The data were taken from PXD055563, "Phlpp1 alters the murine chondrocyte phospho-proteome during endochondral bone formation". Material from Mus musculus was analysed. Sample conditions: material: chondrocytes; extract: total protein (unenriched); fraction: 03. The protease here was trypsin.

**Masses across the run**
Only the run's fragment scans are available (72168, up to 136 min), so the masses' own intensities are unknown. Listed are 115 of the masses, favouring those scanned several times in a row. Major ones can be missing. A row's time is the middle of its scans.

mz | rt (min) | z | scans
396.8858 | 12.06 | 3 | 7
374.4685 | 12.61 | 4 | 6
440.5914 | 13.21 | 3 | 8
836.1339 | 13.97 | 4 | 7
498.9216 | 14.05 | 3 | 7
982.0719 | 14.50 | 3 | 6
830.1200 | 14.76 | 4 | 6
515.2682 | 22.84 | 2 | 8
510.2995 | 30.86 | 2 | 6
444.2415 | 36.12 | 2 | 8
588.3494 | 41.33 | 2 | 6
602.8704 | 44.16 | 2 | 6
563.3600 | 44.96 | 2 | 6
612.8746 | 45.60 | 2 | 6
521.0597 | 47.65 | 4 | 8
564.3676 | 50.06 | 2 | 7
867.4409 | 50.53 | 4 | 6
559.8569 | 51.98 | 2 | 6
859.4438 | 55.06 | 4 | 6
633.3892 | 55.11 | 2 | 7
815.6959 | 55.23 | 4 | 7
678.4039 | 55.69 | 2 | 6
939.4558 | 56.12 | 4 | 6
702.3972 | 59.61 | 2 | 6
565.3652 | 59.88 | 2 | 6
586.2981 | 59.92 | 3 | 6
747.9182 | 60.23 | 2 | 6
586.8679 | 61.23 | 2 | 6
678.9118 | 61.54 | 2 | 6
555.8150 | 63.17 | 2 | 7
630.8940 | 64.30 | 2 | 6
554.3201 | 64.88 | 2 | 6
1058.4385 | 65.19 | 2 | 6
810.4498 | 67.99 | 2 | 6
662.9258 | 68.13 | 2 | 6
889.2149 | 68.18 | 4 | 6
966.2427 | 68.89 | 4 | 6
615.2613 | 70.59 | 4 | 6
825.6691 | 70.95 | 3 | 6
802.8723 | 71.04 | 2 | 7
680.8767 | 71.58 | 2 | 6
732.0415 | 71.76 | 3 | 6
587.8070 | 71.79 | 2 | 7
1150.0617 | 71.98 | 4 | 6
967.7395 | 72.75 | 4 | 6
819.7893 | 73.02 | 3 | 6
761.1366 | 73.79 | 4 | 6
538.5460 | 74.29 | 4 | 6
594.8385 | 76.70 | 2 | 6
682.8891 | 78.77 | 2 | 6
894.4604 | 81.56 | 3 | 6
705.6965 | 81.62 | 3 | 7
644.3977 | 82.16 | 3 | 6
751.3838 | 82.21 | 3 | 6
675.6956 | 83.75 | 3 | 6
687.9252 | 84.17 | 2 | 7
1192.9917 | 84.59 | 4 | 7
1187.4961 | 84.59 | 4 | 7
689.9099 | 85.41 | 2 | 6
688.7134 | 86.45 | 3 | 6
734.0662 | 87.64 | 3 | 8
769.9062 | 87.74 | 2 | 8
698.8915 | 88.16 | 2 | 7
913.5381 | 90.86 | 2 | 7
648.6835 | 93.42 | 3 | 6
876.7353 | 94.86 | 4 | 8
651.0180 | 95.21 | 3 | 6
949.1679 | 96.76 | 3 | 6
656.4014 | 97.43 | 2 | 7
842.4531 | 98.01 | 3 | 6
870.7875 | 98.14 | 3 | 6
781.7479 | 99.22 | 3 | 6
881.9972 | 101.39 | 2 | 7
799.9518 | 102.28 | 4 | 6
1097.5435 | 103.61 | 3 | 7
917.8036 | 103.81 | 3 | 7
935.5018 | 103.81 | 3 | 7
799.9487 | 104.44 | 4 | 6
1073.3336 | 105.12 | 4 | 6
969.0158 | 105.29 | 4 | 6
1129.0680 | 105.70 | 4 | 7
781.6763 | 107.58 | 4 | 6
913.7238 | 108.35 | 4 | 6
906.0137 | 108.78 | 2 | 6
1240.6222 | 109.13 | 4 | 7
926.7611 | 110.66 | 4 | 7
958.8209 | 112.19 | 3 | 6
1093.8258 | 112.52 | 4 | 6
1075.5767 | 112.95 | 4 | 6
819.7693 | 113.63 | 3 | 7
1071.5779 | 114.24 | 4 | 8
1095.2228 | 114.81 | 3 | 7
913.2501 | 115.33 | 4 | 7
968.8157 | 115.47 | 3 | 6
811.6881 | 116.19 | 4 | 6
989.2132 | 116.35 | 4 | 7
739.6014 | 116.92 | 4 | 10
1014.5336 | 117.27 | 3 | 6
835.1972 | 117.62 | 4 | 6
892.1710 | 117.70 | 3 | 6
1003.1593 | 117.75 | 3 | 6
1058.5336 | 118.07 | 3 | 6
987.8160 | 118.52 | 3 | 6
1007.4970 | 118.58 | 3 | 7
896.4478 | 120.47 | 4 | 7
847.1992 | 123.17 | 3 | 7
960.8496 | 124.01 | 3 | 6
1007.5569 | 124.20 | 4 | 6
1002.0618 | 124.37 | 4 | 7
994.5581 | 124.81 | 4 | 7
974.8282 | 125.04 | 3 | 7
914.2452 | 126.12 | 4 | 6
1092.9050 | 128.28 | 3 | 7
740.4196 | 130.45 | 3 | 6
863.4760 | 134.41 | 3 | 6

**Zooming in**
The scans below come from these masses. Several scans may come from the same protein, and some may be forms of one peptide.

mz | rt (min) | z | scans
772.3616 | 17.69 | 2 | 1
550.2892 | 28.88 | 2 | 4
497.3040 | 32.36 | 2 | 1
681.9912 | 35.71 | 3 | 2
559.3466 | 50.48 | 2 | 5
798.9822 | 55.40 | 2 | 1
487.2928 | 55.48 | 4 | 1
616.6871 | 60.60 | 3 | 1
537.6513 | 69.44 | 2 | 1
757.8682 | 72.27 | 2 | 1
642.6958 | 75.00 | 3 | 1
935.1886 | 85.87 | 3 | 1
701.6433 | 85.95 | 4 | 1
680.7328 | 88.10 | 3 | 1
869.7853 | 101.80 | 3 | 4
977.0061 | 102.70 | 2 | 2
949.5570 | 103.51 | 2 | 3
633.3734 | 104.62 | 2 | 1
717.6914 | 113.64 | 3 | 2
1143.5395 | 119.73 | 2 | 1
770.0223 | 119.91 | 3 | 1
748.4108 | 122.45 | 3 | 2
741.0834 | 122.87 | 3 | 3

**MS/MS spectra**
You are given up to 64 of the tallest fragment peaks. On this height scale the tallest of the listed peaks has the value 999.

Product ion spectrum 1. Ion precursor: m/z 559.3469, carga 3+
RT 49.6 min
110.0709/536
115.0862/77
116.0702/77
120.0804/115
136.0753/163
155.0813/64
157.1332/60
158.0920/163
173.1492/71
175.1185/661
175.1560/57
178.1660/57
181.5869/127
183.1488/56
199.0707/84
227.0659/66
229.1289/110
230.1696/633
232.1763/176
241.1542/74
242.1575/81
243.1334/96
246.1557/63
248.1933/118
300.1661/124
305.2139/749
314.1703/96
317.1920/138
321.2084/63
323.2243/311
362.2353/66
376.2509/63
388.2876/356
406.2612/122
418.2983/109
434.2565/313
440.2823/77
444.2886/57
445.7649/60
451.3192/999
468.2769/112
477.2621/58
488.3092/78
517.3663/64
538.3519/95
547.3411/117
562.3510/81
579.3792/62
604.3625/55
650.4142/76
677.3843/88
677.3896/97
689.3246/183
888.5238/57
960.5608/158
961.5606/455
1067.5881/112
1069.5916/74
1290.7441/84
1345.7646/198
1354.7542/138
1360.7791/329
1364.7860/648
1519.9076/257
Best match: none found

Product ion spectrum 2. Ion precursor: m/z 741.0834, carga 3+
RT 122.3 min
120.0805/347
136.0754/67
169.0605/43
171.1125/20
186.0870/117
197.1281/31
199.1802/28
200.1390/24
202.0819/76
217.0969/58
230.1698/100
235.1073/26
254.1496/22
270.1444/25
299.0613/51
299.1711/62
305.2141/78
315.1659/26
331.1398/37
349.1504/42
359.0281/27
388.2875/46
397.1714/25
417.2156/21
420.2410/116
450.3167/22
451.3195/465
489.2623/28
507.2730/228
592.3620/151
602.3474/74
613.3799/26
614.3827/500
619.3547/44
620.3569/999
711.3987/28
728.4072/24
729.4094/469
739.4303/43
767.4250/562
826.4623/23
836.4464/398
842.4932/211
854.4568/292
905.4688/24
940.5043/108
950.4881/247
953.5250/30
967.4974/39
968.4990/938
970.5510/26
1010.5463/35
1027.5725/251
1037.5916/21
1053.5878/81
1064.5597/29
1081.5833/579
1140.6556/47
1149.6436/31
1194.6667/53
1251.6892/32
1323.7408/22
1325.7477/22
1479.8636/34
Best match: (tmtpro)-DSIFSNLIGQLDYK(tmtpro), probability 99%
From: Trifunctional enzyme subunit alpha, mitochondrial (Hadha, Q8BMS1)
Ions assigned: [(120.0805, "immonium F"), (136.0754, "immonium Y"), (171.1125, "int IG"), (186.0870, "int GQ"), (202.0819, "int SN"), (217.0969, "int FS-H2O"), (235.1073, "int FS"), (299.1711, "int IGQ"), (305.2141, "tag ion"), (315.1659, "int SNL"), (331.1398, "int FSN-H2O"), (349.1504, "int FSN"), (420.2410, "b1"), (451.3195, "y1"), (489.2623, "b2-H2O"), (507.2730, "b2"), (592.3620, "a3"), (602.3474, "b3-H2O"), (614.3827, "y2"), (620.3569, "b3"), (711.3987, "y3-H2O"), (729.4094, "y3"), (739.4303, "a4"), (767.4250, "b4"), (826.4623, "a5"), (836.4464, "b5-H2O"), (842.4932, "y4"), (854.4568, "b5"), (940.5043, "a6"), (950.4881, "b6-H2O"), (953.5250, "y5-NH3"), (968.4990, "b6"), (970.5510, "y5"), (1010.5463, "y6-NH3"), (1027.5725, "y6"), (1053.5878, "a7"), (1064.5597, "b7-NH3"), (1081.5833, "b7"), (1140.6556, "y7"), (1194.6667, "b8"), (1251.6892, "b9")]

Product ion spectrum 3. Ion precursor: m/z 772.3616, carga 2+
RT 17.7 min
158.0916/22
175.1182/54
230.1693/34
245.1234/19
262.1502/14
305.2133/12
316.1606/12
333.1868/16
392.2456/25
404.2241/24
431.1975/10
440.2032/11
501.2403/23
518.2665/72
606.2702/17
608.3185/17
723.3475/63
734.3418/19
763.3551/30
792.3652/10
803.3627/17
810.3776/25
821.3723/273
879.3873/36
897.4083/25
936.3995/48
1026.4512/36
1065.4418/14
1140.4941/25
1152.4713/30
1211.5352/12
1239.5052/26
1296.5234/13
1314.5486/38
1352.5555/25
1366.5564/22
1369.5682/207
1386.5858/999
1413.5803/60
Best match: (tmtpro)-SSEDSSENAASR, probability 99%
From: Nuclear receptor corepressor 1 (Ncor1, Q60974)
Ions assigned: [(158.0916, "y1-NH3"), (175.1182, "y1"), (245.1234, "y2-NH3"), (262.1502, "y2"), (305.2133, "tag ion"), (316.1606, "y3-NH3"), (333.1868, "y3"), (392.2456, "b1"), (404.2241, "y4"), (501.2403, "y5-NH3"), (518.2665, "y5"), (608.3185, "b3"), (723.3475, "b4"), (734.3418, "y7"), (763.3551, "parent-H2O(2+)"), (792.3652, "b5-H2O"), (803.3627, "y8-H2O"), (810.3776, "b5"), (821.3723, "y8"), (897.4083, "b6"), (936.3995, "y9"), (1026.4512, "b7"), (1065.4418, "y10"), (1140.4941, "b8"), (1152.4713, "y11"), (1211.5352, "b9")]

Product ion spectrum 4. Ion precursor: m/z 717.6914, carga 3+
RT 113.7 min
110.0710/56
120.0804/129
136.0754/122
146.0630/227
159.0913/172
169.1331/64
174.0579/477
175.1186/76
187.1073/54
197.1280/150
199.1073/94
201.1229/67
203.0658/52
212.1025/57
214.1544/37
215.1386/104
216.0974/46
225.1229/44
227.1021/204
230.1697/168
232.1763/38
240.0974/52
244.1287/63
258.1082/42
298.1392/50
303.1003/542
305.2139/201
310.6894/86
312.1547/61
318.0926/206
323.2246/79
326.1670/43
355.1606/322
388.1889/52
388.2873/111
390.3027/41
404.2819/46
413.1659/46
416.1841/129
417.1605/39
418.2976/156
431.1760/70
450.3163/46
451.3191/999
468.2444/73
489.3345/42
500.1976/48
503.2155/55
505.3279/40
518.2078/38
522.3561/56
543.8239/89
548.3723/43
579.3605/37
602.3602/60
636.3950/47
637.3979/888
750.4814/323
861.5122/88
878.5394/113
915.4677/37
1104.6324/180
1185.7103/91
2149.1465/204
Best match: (ac)-MEISDDVTNPEQLWK(tmtpro), probability 99%
From: Dudulin (Steap1, Q924Z2)
Ions assigned: [(146.0630, "a1"), (159.0913, "immonium W"), (174.0579, "b1"), (199.1073, "int PE-CO"), (201.1229, "int IS"), (203.0658, "int SD"), (212.1025, "int NP"), (216.0974, "int TN"), (227.1021, "int PE"), (240.0974, "int EQ-H2O"), (258.1082, "int EQ"), (303.1003, "b2"), (305.2139, "tag ion"), (310.6894, "y2-NH3(2+)"), (318.0926, "int SDD"), (355.1606, "int PEQ"), (388.1889, "a3"), (416.1841, "b3"), (417.1605, "int SDDV"), (431.1760, "int ISDD"), (451.3191, "y1"), (468.2444, "int PEQL"), (503.2155, "b4"), (637.3979, "y2"), (750.4814, "y3"), (861.5122, "y4-NH3"), (878.5394, "y4"), (1104.6324, "y6")]

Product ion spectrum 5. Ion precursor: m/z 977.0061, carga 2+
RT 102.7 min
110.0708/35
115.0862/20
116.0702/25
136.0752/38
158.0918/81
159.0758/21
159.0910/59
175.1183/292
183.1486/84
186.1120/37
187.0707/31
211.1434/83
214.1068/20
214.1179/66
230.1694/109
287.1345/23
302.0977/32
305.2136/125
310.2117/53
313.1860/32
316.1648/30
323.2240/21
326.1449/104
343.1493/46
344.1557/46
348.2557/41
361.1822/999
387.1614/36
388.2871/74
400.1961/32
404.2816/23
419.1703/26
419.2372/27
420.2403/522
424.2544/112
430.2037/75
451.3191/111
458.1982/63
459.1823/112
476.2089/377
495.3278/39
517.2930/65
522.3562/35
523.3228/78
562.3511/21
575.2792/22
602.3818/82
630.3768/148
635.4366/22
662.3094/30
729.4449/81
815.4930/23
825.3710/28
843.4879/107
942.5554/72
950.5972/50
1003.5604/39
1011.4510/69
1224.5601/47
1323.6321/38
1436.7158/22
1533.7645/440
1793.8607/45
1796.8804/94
Best match: (tmtpro)-DPIVNVWYSVN(deam)GER, probability 99%
From: Eukaryotic translation initiation factor 3 subunit I (Eif3i, Q9QZD9)
Ions assigned: [(136.0752, "immonium Y"), (158.0918, "y1-NH3"), (159.0758, "int GE-CO"), (159.0910, "immonium W"), (175.1183, "y1"), (183.1486, "int PI-CO"), (187.0707, "int GE"), (211.1434, "int PI"), (214.1179, "int VN"), (287.1345, "y2-NH3"), (302.0977, "int N(deam)GE"), (305.2136, "tag ion"), (310.2117, "int PIV"), (313.1860, "int VNV"), (344.1557, "y3-NH3"), (361.1822, "y3"), (400.1961, "int NVW"), (420.2403, "b1"), (424.2544, "int PIVN"), (458.1982, "y4-H2O"), (459.1823, "y4-NH3"), (476.2089, "y4"), (517.2930, "b2"), (523.3228, "int PIVNV"), (575.2792, "y5"), (602.3818, "a3"), (630.3768, "b3"), (662.3094, "y6"), (729.4449, "b4"), (815.4930, "a5"), (825.3710, "y7"), (843.4879, "b5"), (942.5554, "b6"), (1011.4510, "y8"), (1224.5601, "y10"), (1323.6321, "y11"), (1436.7158, "y12"), (1533.7645, "y13")]

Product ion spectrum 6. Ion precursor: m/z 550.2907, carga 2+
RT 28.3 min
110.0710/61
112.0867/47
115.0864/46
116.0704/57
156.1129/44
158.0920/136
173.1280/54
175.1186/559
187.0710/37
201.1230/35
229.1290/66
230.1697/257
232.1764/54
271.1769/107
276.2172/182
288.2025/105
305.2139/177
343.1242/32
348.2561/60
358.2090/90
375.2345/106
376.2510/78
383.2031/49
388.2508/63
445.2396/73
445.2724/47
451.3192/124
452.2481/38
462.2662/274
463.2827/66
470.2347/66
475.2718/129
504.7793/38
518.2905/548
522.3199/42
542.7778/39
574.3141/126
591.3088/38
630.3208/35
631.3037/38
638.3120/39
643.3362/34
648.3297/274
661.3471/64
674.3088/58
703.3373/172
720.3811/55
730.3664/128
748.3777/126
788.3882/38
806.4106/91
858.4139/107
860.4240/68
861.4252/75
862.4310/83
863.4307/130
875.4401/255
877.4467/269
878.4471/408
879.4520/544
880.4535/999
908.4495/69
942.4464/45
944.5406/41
Best match: (tmtpro)-M(ox)GESSLR, probability 99%
From: SWI/SNF-related matrix-associated actin-dependent regulator of chromatin subfamily A member 5 (Smarca5, Q91ZW3) (or a close relative)
Ions assigned: [(112.0867, "immonium R-NH3"), (158.0920, "y1-NH3"), (175.1186, "y1"), (271.1769, "y2-NH3"), (288.2025, "y2"), (305.2139, "tag ion"), (358.2090, "y3-NH3"), (375.2345, "y3"), (445.2396, "y4-NH3"), (445.2724, "b2-CH4SO"), (452.2481, "b1"), (462.2662, "y4"), (518.2905, "parent-CH4SO(2+)"), (574.3141, "b3-CH4SO"), (591.3088, "y5"), (630.3208, "y6-H2O"), (631.3037, "y6-NH3"), (638.3120, "b3"), (648.3297, "y6"), (661.3471, "b4-CH4SO"), (748.3777, "b5-CH4SO")]

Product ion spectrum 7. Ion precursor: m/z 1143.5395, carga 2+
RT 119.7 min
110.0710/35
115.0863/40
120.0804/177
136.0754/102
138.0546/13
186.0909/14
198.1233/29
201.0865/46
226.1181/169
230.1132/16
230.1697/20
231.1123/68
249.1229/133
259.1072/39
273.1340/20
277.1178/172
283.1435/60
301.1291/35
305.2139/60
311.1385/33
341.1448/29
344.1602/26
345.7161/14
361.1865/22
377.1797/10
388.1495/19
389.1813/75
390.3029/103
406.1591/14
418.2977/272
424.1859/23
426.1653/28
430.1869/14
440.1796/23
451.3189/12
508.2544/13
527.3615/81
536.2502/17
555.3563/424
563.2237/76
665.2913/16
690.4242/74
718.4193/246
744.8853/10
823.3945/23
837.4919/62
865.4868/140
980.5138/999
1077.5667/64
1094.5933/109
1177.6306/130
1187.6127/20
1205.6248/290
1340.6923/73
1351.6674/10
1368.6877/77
Best match: (tmtpro)-IHYFDPQYFEFEFEA, probability 99%
From: Eukaryotic translation initiation factor 3 subunit I (Eif3i, Q9QZD9)
Ions assigned: [(110.0710, "immonium H"), (120.0804, "immonium F"), (136.0754, "immonium Y"), (198.1233, "int PQ-CO"), (201.0865, "y2-H2O"), (226.1181, "int PQ"), (249.1229, "int FE-CO"), (259.1072, "int FE-H2O"), (273.1340, "int HY-CO"), (277.1178, "int FE"), (283.1435, "int YF-CO"), (301.1291, "int HY"), (305.2139, "tag ion"), (311.1385, "int YF"), (341.1448, "int DPQ"), (388.1495, "int EFE-H2O"), (389.1813, "int PQY"), (390.3029, "a1"), (406.1591, "int EFE"), (418.2977, "b1"), (424.1859, "int FEF"), (426.1653, "int YFD"), (440.1796, "int YFE"), (527.3615, "a2"), (536.2502, "int PQYF"), (555.3563, "b2"), (563.2237, "int HYFD"), (665.2913, "int PQYFE"), (690.4242, "a3"), (718.4193, "b3"), (837.4919, "a4"), (865.4868, "b4"), (980.5138, "b5"), (1077.5667, "b6"), (1177.6306, "a7"), (1187.6127, "b7-H2O"), (1205.6248, "b7"), (1340.6923, "a8"), (1351.6674, "b8-NH3"), (1368.6877, "b8")]

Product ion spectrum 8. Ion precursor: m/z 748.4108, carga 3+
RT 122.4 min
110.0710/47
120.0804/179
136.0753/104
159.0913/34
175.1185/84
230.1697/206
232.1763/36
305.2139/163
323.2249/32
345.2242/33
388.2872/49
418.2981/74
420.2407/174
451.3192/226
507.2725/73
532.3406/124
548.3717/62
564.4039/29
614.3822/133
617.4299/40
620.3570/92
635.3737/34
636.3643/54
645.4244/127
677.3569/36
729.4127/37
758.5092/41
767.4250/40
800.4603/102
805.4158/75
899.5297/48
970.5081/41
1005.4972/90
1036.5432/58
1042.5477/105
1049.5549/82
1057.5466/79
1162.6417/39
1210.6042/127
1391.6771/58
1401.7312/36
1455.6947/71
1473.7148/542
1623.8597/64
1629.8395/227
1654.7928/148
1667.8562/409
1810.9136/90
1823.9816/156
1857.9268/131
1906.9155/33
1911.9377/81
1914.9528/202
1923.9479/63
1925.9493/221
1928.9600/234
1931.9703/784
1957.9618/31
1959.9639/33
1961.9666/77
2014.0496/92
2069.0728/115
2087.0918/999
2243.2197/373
Best match: no peptide assigned

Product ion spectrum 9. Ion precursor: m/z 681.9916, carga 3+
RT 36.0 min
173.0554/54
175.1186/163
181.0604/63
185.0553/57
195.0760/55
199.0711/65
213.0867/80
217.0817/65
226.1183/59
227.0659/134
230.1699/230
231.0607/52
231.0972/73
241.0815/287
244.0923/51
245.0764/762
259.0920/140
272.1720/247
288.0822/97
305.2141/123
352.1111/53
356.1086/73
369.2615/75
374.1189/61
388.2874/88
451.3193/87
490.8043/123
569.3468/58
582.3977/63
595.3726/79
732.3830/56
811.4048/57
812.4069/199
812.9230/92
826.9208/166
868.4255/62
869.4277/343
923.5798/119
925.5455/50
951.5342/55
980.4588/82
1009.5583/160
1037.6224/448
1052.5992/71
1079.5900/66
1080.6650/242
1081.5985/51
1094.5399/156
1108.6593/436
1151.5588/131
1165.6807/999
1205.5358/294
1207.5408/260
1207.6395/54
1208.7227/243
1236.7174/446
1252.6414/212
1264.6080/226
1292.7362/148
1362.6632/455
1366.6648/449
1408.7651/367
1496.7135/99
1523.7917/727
Best match: (tmtpro)-K(tmtpro)GQ(deam)GGAGAGDDEEED, probability 98%
From: Small ribosomal subunit protein uS4 (Rps9, Q6ZWN5)
Ions assigned: [(173.0554, "int GD"), (231.0607, "int DD"), (231.0972, "int EE-CO"), (241.0815, "int EE-H2O"), (244.0923, "int GQ(deam)G"), (245.0764, "y2-H2O"), (259.0920, "int EE"), (288.0822, "int GDD"), (305.2141, "tag ion"), (369.2615, "b1(2+)"), (374.1189, "y3-H2O"), (490.8043, "b4(2+)"), (826.9208, "b12(2+)"), (923.5798, "b3"), (1037.6224, "b5"), (1080.6650, "a6"), (1108.6593, "b6"), (1165.6807, "b7"), (1208.7227, "a8"), (1236.7174, "b8"), (1408.7651, "b10"), (1523.7917, "b11")]

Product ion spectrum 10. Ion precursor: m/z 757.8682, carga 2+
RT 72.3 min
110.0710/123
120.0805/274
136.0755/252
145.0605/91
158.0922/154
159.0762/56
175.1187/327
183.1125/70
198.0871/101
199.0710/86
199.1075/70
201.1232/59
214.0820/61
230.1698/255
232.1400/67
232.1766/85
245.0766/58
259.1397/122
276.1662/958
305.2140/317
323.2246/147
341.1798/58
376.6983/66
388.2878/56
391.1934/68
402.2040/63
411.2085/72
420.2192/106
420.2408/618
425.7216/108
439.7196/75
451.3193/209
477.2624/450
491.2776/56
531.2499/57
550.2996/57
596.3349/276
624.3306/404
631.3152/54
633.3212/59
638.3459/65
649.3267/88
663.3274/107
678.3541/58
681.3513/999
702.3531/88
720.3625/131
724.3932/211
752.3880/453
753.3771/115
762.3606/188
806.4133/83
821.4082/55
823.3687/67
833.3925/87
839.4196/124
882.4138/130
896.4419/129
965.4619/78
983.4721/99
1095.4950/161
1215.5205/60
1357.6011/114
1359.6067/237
Best match: (tmtpro)-DAFDEIEDTR, probability 99%
From: Beta-gamma crystallin domain containing 3 (Crybg3, A0A338P6N4)
Ions assigned: [(120.0805, "immonium F"), (158.0922, "y1-NH3"), (175.1187, "y1"), (259.1397, "y2-NH3"), (276.1662, "y2"), (305.2140, "tag ion"), (391.1934, "y3"), (420.2408, "b1"), (491.2776, "b2"), (633.3212, "y5"), (638.3459, "b3"), (753.3771, "b4"), (762.3606, "y6"), (882.4138, "b5"), (1095.4950, "y9")]

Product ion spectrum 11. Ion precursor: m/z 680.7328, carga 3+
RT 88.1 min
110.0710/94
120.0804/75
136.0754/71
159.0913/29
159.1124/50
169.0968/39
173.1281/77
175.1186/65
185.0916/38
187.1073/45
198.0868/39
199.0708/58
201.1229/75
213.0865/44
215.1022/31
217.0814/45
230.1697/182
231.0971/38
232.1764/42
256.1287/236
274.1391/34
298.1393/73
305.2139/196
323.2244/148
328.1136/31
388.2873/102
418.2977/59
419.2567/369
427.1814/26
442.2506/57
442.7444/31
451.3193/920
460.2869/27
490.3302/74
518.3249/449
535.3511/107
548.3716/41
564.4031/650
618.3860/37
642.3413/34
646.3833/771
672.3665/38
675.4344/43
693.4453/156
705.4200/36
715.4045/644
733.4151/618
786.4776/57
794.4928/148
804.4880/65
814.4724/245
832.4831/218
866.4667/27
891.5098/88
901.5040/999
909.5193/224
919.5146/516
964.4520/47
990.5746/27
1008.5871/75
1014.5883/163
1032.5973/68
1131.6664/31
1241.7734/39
Best match: (tmtpro)-NVQSVSIVDTELK(tmtpro), probability 99%
From: Pachytene checkpoint protein 2 homolog (Trip13, Q3UA06)
Ions assigned: [(159.1124, "int SV-CO"), (169.0968, "int SV-H2O"), (173.1281, "int SI-CO"), (187.1073, "int SV"), (199.0708, "int DT-H2O"), (201.1229, "int SI"), (213.0865, "int TE-H2O"), (215.1022, "int VD"), (217.0814, "int DT"), (231.0971, "int TE"), (256.1287, "int SVS-H2O"), (274.1391, "int SVS"), (305.2139, "tag ion"), (419.2567, "b1"), (451.3193, "y1"), (490.3302, "a2"), (518.3249, "b2"), (564.4031, "y2"), (618.3860, "a3"), (646.3833, "b3"), (675.4344, "y3-H2O"), (693.4453, "y3"), (705.4200, "a4"), (715.4045, "b4-H2O"), (733.4151, "b4"), (794.4928, "y4"), (804.4880, "a5"), (814.4724, "b5-H2O"), (832.4831, "b5"), (891.5098, "y5-H2O"), (901.5040, "b6-H2O"), (909.5193, "y5"), (919.5146, "b6"), (990.5746, "y6-H2O"), (1008.5871, "y6"), (1014.5883, "b7-H2O"), (1032.5973, "b7"), (1131.6664, "b8")]

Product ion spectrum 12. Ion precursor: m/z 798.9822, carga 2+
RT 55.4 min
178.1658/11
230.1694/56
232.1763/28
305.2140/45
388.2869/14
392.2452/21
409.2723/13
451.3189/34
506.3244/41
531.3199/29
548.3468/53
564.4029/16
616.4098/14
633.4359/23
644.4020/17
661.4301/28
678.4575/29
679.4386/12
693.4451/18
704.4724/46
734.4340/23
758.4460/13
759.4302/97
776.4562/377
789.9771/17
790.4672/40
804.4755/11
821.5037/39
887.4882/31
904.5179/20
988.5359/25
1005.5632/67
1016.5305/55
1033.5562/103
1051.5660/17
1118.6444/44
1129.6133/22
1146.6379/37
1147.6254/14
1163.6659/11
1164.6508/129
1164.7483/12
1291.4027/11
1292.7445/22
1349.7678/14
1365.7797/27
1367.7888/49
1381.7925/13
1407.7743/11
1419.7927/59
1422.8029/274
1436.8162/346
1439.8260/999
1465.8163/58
Best match: (tmtpro)-SRLDQELK(tmtpro), probability 99%
From: Small ribosomal subunit protein uS4 (Rps9, Q6ZWN5)
Ions assigned: [(305.2140, "tag ion"), (392.2452, "b1"), (451.3189, "y1"), (531.3199, "b2-NH3"), (548.3468, "b2"), (564.4029, "y2"), (633.4359, "a3"), (644.4020, "b3-NH3"), (661.4301, "b3"), (693.4451, "y3"), (758.4460, "b4-H2O"), (759.4302, "b4-NH3"), (776.4562, "b4"), (789.9771, "parent-H2O(2+)"), (790.4672, "parent-NH3(2+)"), (804.4755, "y4-NH3"), (821.5037, "y4"), (887.4882, "b5-NH3"), (904.5179, "b5"), (1005.5632, "a6"), (1016.5305, "b6-NH3"), (1033.5562, "b6"), (1118.6444, "a7"), (1129.6133, "b7-NH3"), (1146.6379, "b7")]

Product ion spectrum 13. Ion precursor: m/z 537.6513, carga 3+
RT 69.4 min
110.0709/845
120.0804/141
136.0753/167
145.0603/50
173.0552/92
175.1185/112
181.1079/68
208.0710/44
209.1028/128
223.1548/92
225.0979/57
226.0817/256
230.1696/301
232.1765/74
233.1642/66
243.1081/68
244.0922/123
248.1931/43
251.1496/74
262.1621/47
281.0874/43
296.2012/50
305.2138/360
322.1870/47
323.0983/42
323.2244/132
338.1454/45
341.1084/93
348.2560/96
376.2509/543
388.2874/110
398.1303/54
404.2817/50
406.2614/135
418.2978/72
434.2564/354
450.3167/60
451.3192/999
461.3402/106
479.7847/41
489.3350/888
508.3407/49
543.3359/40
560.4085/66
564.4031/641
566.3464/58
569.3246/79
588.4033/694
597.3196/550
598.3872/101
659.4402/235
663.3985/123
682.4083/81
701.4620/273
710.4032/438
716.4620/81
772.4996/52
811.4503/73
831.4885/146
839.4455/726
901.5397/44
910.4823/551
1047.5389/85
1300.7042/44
Best match: (tmtpro)-EYLEAHLK(tmtpro), probability 99%
From: Ubiquitin carboxyl-terminal hydrolase 24 (Usp24, B1AY13)
Ions assigned: [(110.0709, "immonium H"), (136.0753, "immonium Y"), (181.1079, "int AH-CO"), (209.1028, "int AH"), (223.1548, "int HL-CO"), (251.1496, "int HL"), (305.2138, "tag ion"), (322.1870, "int AHL"), (338.1454, "int EAH"), (406.2614, "a1"), (434.2564, "b1"), (451.3192, "y1"), (564.4031, "y2"), (569.3246, "a2"), (597.3196, "b2"), (682.4083, "a3"), (701.4620, "y3"), (710.4032, "b3"), (772.4996, "y4"), (811.4503, "a4"), (839.4455, "b4"), (901.5397, "y5"), (910.4823, "b5"), (1047.5389, "b6")]

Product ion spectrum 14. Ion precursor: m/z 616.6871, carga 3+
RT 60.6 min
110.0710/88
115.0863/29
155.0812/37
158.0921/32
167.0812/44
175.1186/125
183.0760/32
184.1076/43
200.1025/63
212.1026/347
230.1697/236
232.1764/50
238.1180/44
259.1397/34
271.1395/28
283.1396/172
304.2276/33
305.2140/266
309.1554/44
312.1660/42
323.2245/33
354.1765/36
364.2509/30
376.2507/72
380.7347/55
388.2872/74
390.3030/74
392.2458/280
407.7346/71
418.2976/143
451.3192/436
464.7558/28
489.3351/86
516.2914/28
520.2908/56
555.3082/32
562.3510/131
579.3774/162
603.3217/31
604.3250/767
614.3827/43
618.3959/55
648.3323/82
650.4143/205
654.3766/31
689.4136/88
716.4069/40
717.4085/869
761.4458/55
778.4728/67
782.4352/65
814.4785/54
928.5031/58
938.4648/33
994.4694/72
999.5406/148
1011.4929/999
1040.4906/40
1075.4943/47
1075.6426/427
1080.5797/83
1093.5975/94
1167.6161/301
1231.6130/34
Best match: (tmtpro)-SPDLPNAAQAQK(tmtpro), probability 99%
From: SWI/SNF-related matrix-associated actin-dependent regulator of chromatin subfamily A member 5 (Smarca5, Q91ZW3)
Ions assigned: [(271.1395, "int AAQ"), (283.1396, "int PNA"), (305.2140, "tag ion"), (354.1765, "int PNAA"), (364.2509, "a1"), (392.2458, "b1"), (451.3192, "y1"), (562.3510, "y2-NH3"), (579.3774, "y2"), (604.3250, "b3"), (650.4143, "y3"), (689.4136, "a4"), (717.4085, "b4"), (761.4458, "y4-NH3"), (778.4728, "y4"), (928.5031, "b6"), (999.5406, "b7")]

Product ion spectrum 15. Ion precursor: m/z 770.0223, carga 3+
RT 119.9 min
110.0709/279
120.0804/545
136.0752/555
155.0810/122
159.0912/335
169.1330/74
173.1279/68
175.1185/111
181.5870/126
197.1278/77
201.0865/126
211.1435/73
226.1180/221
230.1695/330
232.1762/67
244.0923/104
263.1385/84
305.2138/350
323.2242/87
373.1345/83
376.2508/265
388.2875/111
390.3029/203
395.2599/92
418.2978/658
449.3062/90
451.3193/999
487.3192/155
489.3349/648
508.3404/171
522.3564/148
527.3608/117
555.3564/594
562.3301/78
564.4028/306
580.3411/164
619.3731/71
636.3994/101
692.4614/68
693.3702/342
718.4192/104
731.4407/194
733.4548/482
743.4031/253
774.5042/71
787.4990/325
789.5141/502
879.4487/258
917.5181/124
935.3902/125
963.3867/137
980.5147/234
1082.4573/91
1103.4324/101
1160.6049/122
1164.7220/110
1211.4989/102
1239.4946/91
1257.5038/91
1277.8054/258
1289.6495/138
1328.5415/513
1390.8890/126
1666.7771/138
Best match: (tmtpro)-IHYFDPQYFEFEFEA, carrying a sodium ion in place of a proton (+21.982 Da) at an undetermined site, probability 40%
From: Eukaryotic translation initiation factor 3 subunit I (Eif3i, Q9QZD9), if the peptide is right
Ions assigned: [(110.0709, "immonium H"), (120.0804, "immonium F"), (136.0752, "immonium Y"), (201.0865, "y2-H2O"), (305.2138, "tag ion"), (390.3029, "a1"), (418.2978, "b1"), (527.3608, "a2"), (555.3564, "b2"), (718.4192, "b3"), (980.5147, "b5"), (1103.4324, "y8"), (1328.5415, "y10"), (1666.7771, "b10")]

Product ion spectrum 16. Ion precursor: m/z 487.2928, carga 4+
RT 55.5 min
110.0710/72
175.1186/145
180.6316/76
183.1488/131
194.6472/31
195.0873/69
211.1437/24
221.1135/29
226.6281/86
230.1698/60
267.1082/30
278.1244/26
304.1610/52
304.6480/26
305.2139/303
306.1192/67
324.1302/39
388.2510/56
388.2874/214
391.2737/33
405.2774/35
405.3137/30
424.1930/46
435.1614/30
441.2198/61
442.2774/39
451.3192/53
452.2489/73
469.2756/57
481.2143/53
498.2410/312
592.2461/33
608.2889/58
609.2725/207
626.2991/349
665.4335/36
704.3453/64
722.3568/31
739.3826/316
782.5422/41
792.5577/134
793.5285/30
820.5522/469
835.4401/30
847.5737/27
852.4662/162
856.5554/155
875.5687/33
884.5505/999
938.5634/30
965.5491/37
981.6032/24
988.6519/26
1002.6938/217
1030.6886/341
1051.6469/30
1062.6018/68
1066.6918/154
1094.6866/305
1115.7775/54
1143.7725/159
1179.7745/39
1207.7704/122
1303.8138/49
Best match: (tmtpro)-M(ox)K(tmtpro)PILLQGHER, probability 99%
From: Eukaryotic translation initiation factor 3 subunit I (Eif3i, Q9QZD9)
Ions assigned: [(110.0710, "immonium H"), (175.1186, "y1"), (183.1488, "int PI-CO"), (195.0873, "int GH"), (211.1437, "int PI"), (221.1135, "y3(2+)"), (267.1082, "int HE"), (304.1610, "y2"), (304.6480, "y5-H2O(2+)"), (305.2139, "tag ion"), (306.1192, "int GHE-H2O"), (324.1302, "int GHE"), (424.1930, "y3-NH3"), (441.2198, "y3"), (452.2489, "b1"), (481.2143, "y4-NH3"), (498.2410, "y4"), (608.2889, "y5-H2O"), (609.2725, "y5-NH3"), (626.2991, "y5"), (722.3568, "y6-NH3"), (739.3826, "y6"), (820.5522, "b2-CH4SO"), (835.4401, "y7-NH3"), (852.4662, "y7"), (856.5554, "a2"), (884.5505, "b2"), (965.5491, "y8"), (981.6032, "b3"), (1030.6886, "b4-CH4SO"), (1062.6018, "y9"), (1066.6918, "a4"), (1094.6866, "b4"), (1143.7725, "b5-CH4SO"), (1179.7745, "a5"), (1207.7704, "b5")]

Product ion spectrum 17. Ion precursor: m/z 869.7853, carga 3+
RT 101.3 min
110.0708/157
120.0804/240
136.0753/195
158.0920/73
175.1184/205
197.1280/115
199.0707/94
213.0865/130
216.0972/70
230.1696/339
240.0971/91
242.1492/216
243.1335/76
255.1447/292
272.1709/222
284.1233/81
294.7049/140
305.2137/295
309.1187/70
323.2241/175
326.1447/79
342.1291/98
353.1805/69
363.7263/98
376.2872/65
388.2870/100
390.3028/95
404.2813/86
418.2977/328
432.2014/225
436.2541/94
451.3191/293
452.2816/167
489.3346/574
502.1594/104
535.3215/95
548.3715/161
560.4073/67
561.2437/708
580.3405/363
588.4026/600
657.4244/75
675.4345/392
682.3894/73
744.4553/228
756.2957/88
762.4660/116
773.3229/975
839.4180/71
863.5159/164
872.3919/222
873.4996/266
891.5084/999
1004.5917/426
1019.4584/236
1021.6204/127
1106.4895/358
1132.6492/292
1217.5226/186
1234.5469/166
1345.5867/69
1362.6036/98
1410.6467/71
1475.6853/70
Best match: (tmtpro)-LAVSSELQIQQSFVPDEC(cam)PR, probability 99%
From: Peptidyl-prolyl cis-trans isomerase FKBP9 (Fkbp9, Q9Z247)
Ions assigned: [(120.0804, "immonium F"), (158.0920, "y1-NH3"), (175.1184, "y1"), (197.1280, "int VP"), (213.0865, "int PD"), (216.0972, "int QS"), (242.1492, "int LQ"), (243.1335, "int EL"), (255.1447, "y2-NH3"), (272.1709, "y2"), (305.2137, "tag ion"), (342.1291, "int PDE"), (390.3028, "a1"), (418.2977, "b1"), (432.2014, "y3"), (489.3346, "b2"), (502.1594, "int PDEC(cam)"), (560.4073, "a3"), (561.2437, "y4"), (588.4026, "b3"), (657.4244, "b4-H2O"), (675.4345, "b4"), (744.4553, "b5-H2O"), (756.2957, "y6-NH3"), (762.4660, "b5"), (773.3229, "y6"), (863.5159, "a6"), (872.3919, "y7"), (873.4996, "b6-H2O"), (891.5084, "b6"), (1004.5917, "b7"), (1019.4584, "y8"), (1106.4895, "y9"), (1132.6492, "b8"), (1217.5226, "y10-NH3"), (1234.5469, "y10"), (1345.5867, "y11-NH3"), (1362.6036, "y11"), (1475.6853, "y12")]

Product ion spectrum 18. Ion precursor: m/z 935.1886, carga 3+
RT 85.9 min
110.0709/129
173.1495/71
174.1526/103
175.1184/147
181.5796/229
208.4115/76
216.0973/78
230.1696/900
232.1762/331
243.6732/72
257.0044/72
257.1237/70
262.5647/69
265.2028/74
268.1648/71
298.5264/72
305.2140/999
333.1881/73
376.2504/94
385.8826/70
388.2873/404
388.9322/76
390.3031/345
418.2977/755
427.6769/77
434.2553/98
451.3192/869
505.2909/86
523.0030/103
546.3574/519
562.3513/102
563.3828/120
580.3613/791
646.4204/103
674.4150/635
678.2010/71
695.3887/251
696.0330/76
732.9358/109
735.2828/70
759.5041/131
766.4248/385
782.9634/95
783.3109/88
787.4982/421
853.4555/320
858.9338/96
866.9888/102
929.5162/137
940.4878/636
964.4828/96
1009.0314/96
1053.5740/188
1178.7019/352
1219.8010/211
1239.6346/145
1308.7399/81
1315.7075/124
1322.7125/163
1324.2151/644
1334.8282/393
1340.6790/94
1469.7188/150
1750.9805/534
Best match: (tmtpro)-LQQLK(tmtpro)DETGELSSADEK(tmtpro), probability 99%
From: Regulator of nonsense transcripts 1 (Upf1, Q9EPU0)
Ions assigned: [(257.1237, "int QQ"), (305.2140, "tag ion"), (390.3031, "a1"), (418.2977, "b1"), (451.3192, "y1"), (546.3574, "b2"), (562.3513, "y2-H2O"), (580.3613, "y2"), (646.4204, "a3"), (674.4150, "b3"), (695.3887, "y3"), (759.5041, "a4"), (766.4248, "y4"), (782.9634, "b8(2+)"), (787.4982, "b4"), (853.4555, "y5"), (866.9888, "b10-H2O(2+)"), (929.5162, "parent-NH3(3+)"), (940.4878, "y6"), (1009.0314, "y13(2+)"), (1053.5740, "y7"), (1219.8010, "b5"), (1239.6346, "y9"), (1334.8282, "b6"), (1340.6790, "y10"), (1469.7188, "y11"), (1750.9805, "b10")]

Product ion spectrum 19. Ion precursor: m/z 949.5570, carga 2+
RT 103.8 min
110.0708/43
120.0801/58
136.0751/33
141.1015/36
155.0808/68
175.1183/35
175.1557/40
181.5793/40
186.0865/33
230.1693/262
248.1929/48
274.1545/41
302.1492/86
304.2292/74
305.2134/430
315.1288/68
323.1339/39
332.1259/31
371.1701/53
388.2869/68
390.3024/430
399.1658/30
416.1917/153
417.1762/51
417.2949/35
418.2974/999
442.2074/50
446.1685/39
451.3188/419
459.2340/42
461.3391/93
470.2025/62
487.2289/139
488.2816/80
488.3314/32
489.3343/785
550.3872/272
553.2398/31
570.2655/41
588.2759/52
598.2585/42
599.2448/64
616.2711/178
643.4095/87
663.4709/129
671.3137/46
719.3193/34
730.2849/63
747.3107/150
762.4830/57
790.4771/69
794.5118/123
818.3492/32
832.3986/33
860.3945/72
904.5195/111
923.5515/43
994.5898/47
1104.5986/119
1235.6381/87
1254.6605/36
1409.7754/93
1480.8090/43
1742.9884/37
Best match: (tmtpro)-LAPGFNAEMIVK(tmtpro), probability 99%
From: Peptidyl-prolyl cis-trans isomerase FKBP9 (Fkbp9, Q9Z247)
Ions assigned: [(120.0801, "immonium F"), (155.0808, "int PG"), (186.0865, "int NA"), (302.1492, "int PGF"), (305.2134, "tag ion"), (315.1288, "int NAE"), (332.1259, "int AEM"), (390.3024, "a1"), (416.1917, "int PGFN"), (418.2974, "b1"), (446.1685, "int NAEM"), (451.3188, "y1"), (461.3391, "a2"), (487.2289, "int PGFNA"), (489.3343, "b2"), (550.3872, "y2"), (616.2711, "int PGFNAE"), (643.4095, "b4"), (663.4709, "y3"), (762.4830, "a5"), (790.4771, "b5"), (794.5118, "y4"), (904.5195, "b6"), (923.5515, "y5"), (994.5898, "y6"), (1104.5986, "b8"), (1235.6381, "b9"), (1409.7754, "y10"), (1480.8090, "y11")]

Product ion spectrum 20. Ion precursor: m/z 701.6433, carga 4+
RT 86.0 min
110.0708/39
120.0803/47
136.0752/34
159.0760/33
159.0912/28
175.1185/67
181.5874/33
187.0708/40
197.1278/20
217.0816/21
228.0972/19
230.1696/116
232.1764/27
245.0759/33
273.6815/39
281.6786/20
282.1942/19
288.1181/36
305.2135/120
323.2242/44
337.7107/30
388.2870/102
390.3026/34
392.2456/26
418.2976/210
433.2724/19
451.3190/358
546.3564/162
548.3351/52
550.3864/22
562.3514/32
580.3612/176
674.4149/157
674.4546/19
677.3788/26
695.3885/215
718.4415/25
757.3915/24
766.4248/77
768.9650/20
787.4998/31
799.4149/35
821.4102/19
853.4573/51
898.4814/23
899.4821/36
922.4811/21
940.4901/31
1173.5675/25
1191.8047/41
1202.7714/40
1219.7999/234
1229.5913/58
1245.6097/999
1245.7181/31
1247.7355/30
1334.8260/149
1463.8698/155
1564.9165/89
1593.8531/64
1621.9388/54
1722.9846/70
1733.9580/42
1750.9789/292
The same neutral mass as scan 18, at another charge and at about the same time. Shared peaks include that scan's b6, b10, y1, y2, y3, y4, y5 and y6.
Best match: (tmtpro)-LQQLK(tmtpro)DETGELSSADEK(tmtpro), probability 99%
From: Regulator of nonsense transcripts 1 (Upf1, Q9EPU0)
Ions assigned: [(159.0760, "int TG"), (187.0708, "int GE"), (217.0816, "int DE-CO"), (245.0759, "int DE"), (281.6786, "y2-H2O(2+)"), (288.1181, "int ETG"), (305.2135, "tag ion"), (390.3026, "a1"), (418.2976, "b1"), (451.3190, "y1"), (546.3564, "b2"), (548.3351, "int K(tmtpro)D"), (562.3514, "y2-H2O"), (580.3612, "y2"), (674.4149, "b3"), (674.4546, "int QLK(tmtpro)"), (677.3788, "y3-H2O"), (695.3885, "y3"), (766.4248, "y4"), (787.4998, "b4"), (853.4573, "y5"), (922.4811, "y6-H2O"), (940.4901, "y6"), (1191.8047, "a5"), (1202.7714, "b5-NH3"), (1219.7999, "b5"), (1334.8260, "b6"), (1463.8698, "b7"), (1564.9165, "b8"), (1621.9388, "b9"), (1722.9846, "a10"), (1733.9580, "b10-NH3"), (1750.9789, "b10")]

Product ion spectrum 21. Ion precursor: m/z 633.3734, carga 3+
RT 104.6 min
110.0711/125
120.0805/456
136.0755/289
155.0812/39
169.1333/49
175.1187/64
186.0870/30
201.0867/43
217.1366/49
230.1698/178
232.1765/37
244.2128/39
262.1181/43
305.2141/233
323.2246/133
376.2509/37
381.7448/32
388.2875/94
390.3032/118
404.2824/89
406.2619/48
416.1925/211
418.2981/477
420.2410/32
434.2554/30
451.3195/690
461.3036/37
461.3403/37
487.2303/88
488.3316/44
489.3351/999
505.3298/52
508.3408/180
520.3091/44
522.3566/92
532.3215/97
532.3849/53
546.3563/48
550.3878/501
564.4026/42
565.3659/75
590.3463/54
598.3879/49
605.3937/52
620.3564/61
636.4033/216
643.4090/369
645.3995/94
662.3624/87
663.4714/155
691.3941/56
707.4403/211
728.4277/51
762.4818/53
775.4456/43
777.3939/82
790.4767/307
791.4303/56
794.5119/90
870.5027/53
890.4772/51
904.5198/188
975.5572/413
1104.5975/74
The same neutral mass as scan 19, at another charge. The peaks in common include scan 19's b4, b5, b6, b8, y1, y2, y3 and y4.
Best match: (tmtpro)-LAPGFNAEMIVK(tmtpro), probability 99%
From: Peptidyl-prolyl cis-trans isomerase FKBP9 (Fkbp9, Q9Z247)
Ions assigned: [(120.0805, "immonium F"), (155.0812, "int PG"), (186.0870, "int NA"), (201.0867, "int AE"), (262.1181, "int FN"), (305.2141, "tag ion"), (390.3032, "a1"), (416.1925, "int PGFN"), (418.2981, "b1"), (451.3195, "y1"), (461.3403, "a2"), (487.2303, "int PGFNA"), (489.3351, "b2"), (550.3878, "y2"), (643.4090, "b4"), (663.4714, "y3"), (762.4818, "a5"), (790.4767, "b5"), (794.5119, "y4"), (904.5198, "b6"), (975.5572, "b7"), (1104.5975, "b8")]

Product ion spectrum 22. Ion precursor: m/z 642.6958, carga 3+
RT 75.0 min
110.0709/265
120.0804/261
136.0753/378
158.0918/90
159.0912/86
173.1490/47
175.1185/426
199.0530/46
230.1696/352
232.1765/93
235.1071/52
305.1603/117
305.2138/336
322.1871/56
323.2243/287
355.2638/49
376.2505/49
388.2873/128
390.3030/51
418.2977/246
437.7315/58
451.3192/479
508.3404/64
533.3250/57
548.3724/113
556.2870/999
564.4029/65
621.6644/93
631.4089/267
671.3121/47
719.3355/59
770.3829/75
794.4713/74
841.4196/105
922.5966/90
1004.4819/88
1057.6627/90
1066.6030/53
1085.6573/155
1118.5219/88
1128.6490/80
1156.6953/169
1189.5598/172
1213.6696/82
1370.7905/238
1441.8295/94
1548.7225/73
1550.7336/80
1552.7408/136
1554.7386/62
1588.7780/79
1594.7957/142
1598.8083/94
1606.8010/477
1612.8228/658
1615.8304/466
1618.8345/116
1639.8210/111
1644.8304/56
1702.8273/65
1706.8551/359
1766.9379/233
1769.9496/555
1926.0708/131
Best match: (tmtpro)-K(tmtpro)ANYAVDAYFR, probability 99%
From: SWI/SNF-related matrix-associated actin-dependent regulator of chromatin subfamily A member 5 (Smarca5, Q91ZW3) (or a close relative)
Ions assigned: [(120.0804, "immonium F"), (136.0753, "immonium Y"), (158.0918, "y1-NH3"), (175.1185, "y1"), (305.1603, "y2-NH3"), (305.2138, "tag ion"), (322.1871, "y2"), (556.2870, "y4"), (671.3121, "y5"), (770.3829, "y6"), (841.4196, "y7"), (922.5966, "b3"), (1004.4819, "y8"), (1057.6627, "a4"), (1085.6573, "b4"), (1118.5219, "y9"), (1156.6953, "b5"), (1189.5598, "y10"), (1370.7905, "b7"), (1441.8295, "b8"), (1926.0708, "parent")]

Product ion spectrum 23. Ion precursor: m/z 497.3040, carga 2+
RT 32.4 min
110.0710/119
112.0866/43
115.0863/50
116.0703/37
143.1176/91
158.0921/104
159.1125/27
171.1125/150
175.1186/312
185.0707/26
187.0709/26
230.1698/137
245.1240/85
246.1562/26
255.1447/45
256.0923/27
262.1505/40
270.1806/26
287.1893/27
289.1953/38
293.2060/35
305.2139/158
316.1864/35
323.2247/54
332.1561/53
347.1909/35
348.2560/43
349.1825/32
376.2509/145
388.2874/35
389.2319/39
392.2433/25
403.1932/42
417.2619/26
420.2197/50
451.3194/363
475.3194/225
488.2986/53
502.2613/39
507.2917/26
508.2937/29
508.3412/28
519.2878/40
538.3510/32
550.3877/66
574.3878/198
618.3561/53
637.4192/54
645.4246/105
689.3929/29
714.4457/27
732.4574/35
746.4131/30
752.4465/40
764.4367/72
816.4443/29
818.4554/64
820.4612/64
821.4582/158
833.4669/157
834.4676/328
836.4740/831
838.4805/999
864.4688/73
Best match: (tmtpro)-AVVASSR, probability 99%
From: Calcium/calmodulin-dependent protein kinase type IV (Camk4, P08414)
Ions assigned: [(112.0866, "immonium R-NH3"), (158.0921, "y1-NH3"), (175.1186, "y1"), (245.1240, "y2-NH3"), (262.1505, "y2"), (270.1806, "int VVA"), (305.2139, "tag ion"), (332.1561, "y3-NH3"), (348.2560, "a1"), (349.1825, "y3"), (376.2509, "b1"), (403.1932, "y4-NH3"), (420.2197, "y4"), (475.3194, "b2"), (488.2986, "parent-H2O(2+)"), (502.2613, "y5-NH3"), (519.2878, "y5"), (574.3878, "b3"), (618.3561, "y6"), (645.4246, "b4"), (714.4457, "b5-H2O"), (732.4574, "b5")]

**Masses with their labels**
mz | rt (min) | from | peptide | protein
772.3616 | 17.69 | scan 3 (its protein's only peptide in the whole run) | (tmtpro)-SSEDSSENAASR | Ncor1 (rests on one peptide)
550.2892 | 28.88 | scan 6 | (tmtpro)-M(ox)GESSLR | Smarca5 (or a close relative)
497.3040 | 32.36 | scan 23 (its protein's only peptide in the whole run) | (tmtpro)-AVVASSR | Camk4 (rests on one peptide)
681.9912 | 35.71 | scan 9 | (tmtpro)-K(tmtpro)GQ(deam)GGAGAGDDEEED | Rps9
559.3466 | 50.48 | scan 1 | unlabelled | -
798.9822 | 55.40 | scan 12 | (tmtpro)-SRLDQELK(tmtpro) | Rps9
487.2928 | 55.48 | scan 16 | (tmtpro)-M(ox)K(tmtpro)PILLQGHER | Eif3i
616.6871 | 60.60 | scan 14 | (tmtpro)-SPDLPNAAQAQK(tmtpro) | Smarca5
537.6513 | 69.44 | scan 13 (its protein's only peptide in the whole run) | (tmtpro)-EYLEAHLK(tmtpro) | Usp24 (rests on one peptide)
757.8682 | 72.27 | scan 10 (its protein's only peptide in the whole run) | (tmtpro)-DAFDEIEDTR | Crybg3 (rests on one peptide)
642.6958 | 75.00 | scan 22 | (tmtpro)-K(tmtpro)ANYAVDAYFR | Smarca5 (or a close relative)
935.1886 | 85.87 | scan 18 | (tmtpro)-LQQLK(tmtpro)DETGELSSADEK(tmtpro) | Upf1
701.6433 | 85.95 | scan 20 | (tmtpro)-LQQLK(tmtpro)DETGELSSADEK(tmtpro) | Upf1
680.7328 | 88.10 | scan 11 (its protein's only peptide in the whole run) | (tmtpro)-NVQSVSIVDTELK(tmtpro) | Trip13 (rests on one peptide)
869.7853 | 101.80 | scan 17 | (tmtpro)-LAVSSELQIQQSFVPDEC(cam)PR | Fkbp9
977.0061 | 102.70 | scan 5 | (tmtpro)-DPIVNVWYSVN(deam)GER | Eif3i
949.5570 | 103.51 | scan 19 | (tmtpro)-LAPGFNAEMIVK(tmtpro) | Fkbp9
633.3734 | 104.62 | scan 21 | (tmtpro)-LAPGFNAEMIVK(tmtpro) | Fkbp9
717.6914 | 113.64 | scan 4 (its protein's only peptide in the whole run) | (ac)-MEISDDVTNPEQLWK(tmtpro) | Steap1 (rests on one peptide)
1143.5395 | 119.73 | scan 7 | (tmtpro)-IHYFDPQYFEFEFEA | Eif3i
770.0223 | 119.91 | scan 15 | (tmtpro)-IHYFDPQYFEFEFEA with a sodium ion in place of a proton (+21.982 Da); the site is not settled (only a guess) | Eif3i, if the peptide is right
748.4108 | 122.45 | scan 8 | unlabelled | -
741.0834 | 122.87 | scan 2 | (tmtpro)-DSIFSNLIGQLDYK(tmtpro) | Hadha

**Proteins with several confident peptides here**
- Scans 5, 7 and 16: 3 peptides of Eukaryotic translation initiation factor 3 subunit I (Eif3i, Q9QZD9). These scans cover residues 1-11, 31-44 and 311-325 of its 325 residues. Scan 15 may belong here too.
- Scans 6, 14 and 22: 3 peptides of SWI/SNF-related matrix-associated actin-dependent regulator of chromatin subfamily A member 5 (Smarca5, Q91ZW3). These scans cover residues 694-700, 738-748 and 802-813 of its 1051 residues. 2 of the peptides could also come from a close relative.
- Scans 9 and 12: 2 peptides of Small ribosomal subunit protein uS4 (Rps9, Q6ZWN5). These scans cover residues 23-30 and 180-194 of its 194 residues.
- Scans 17, 19 and 21: 2 peptides of Peptidyl-prolyl cis-trans isomerase FKBP9 (Fkbp9, Q9Z247). These scans cover residues 30-49 and 528-539 of its 570 residues.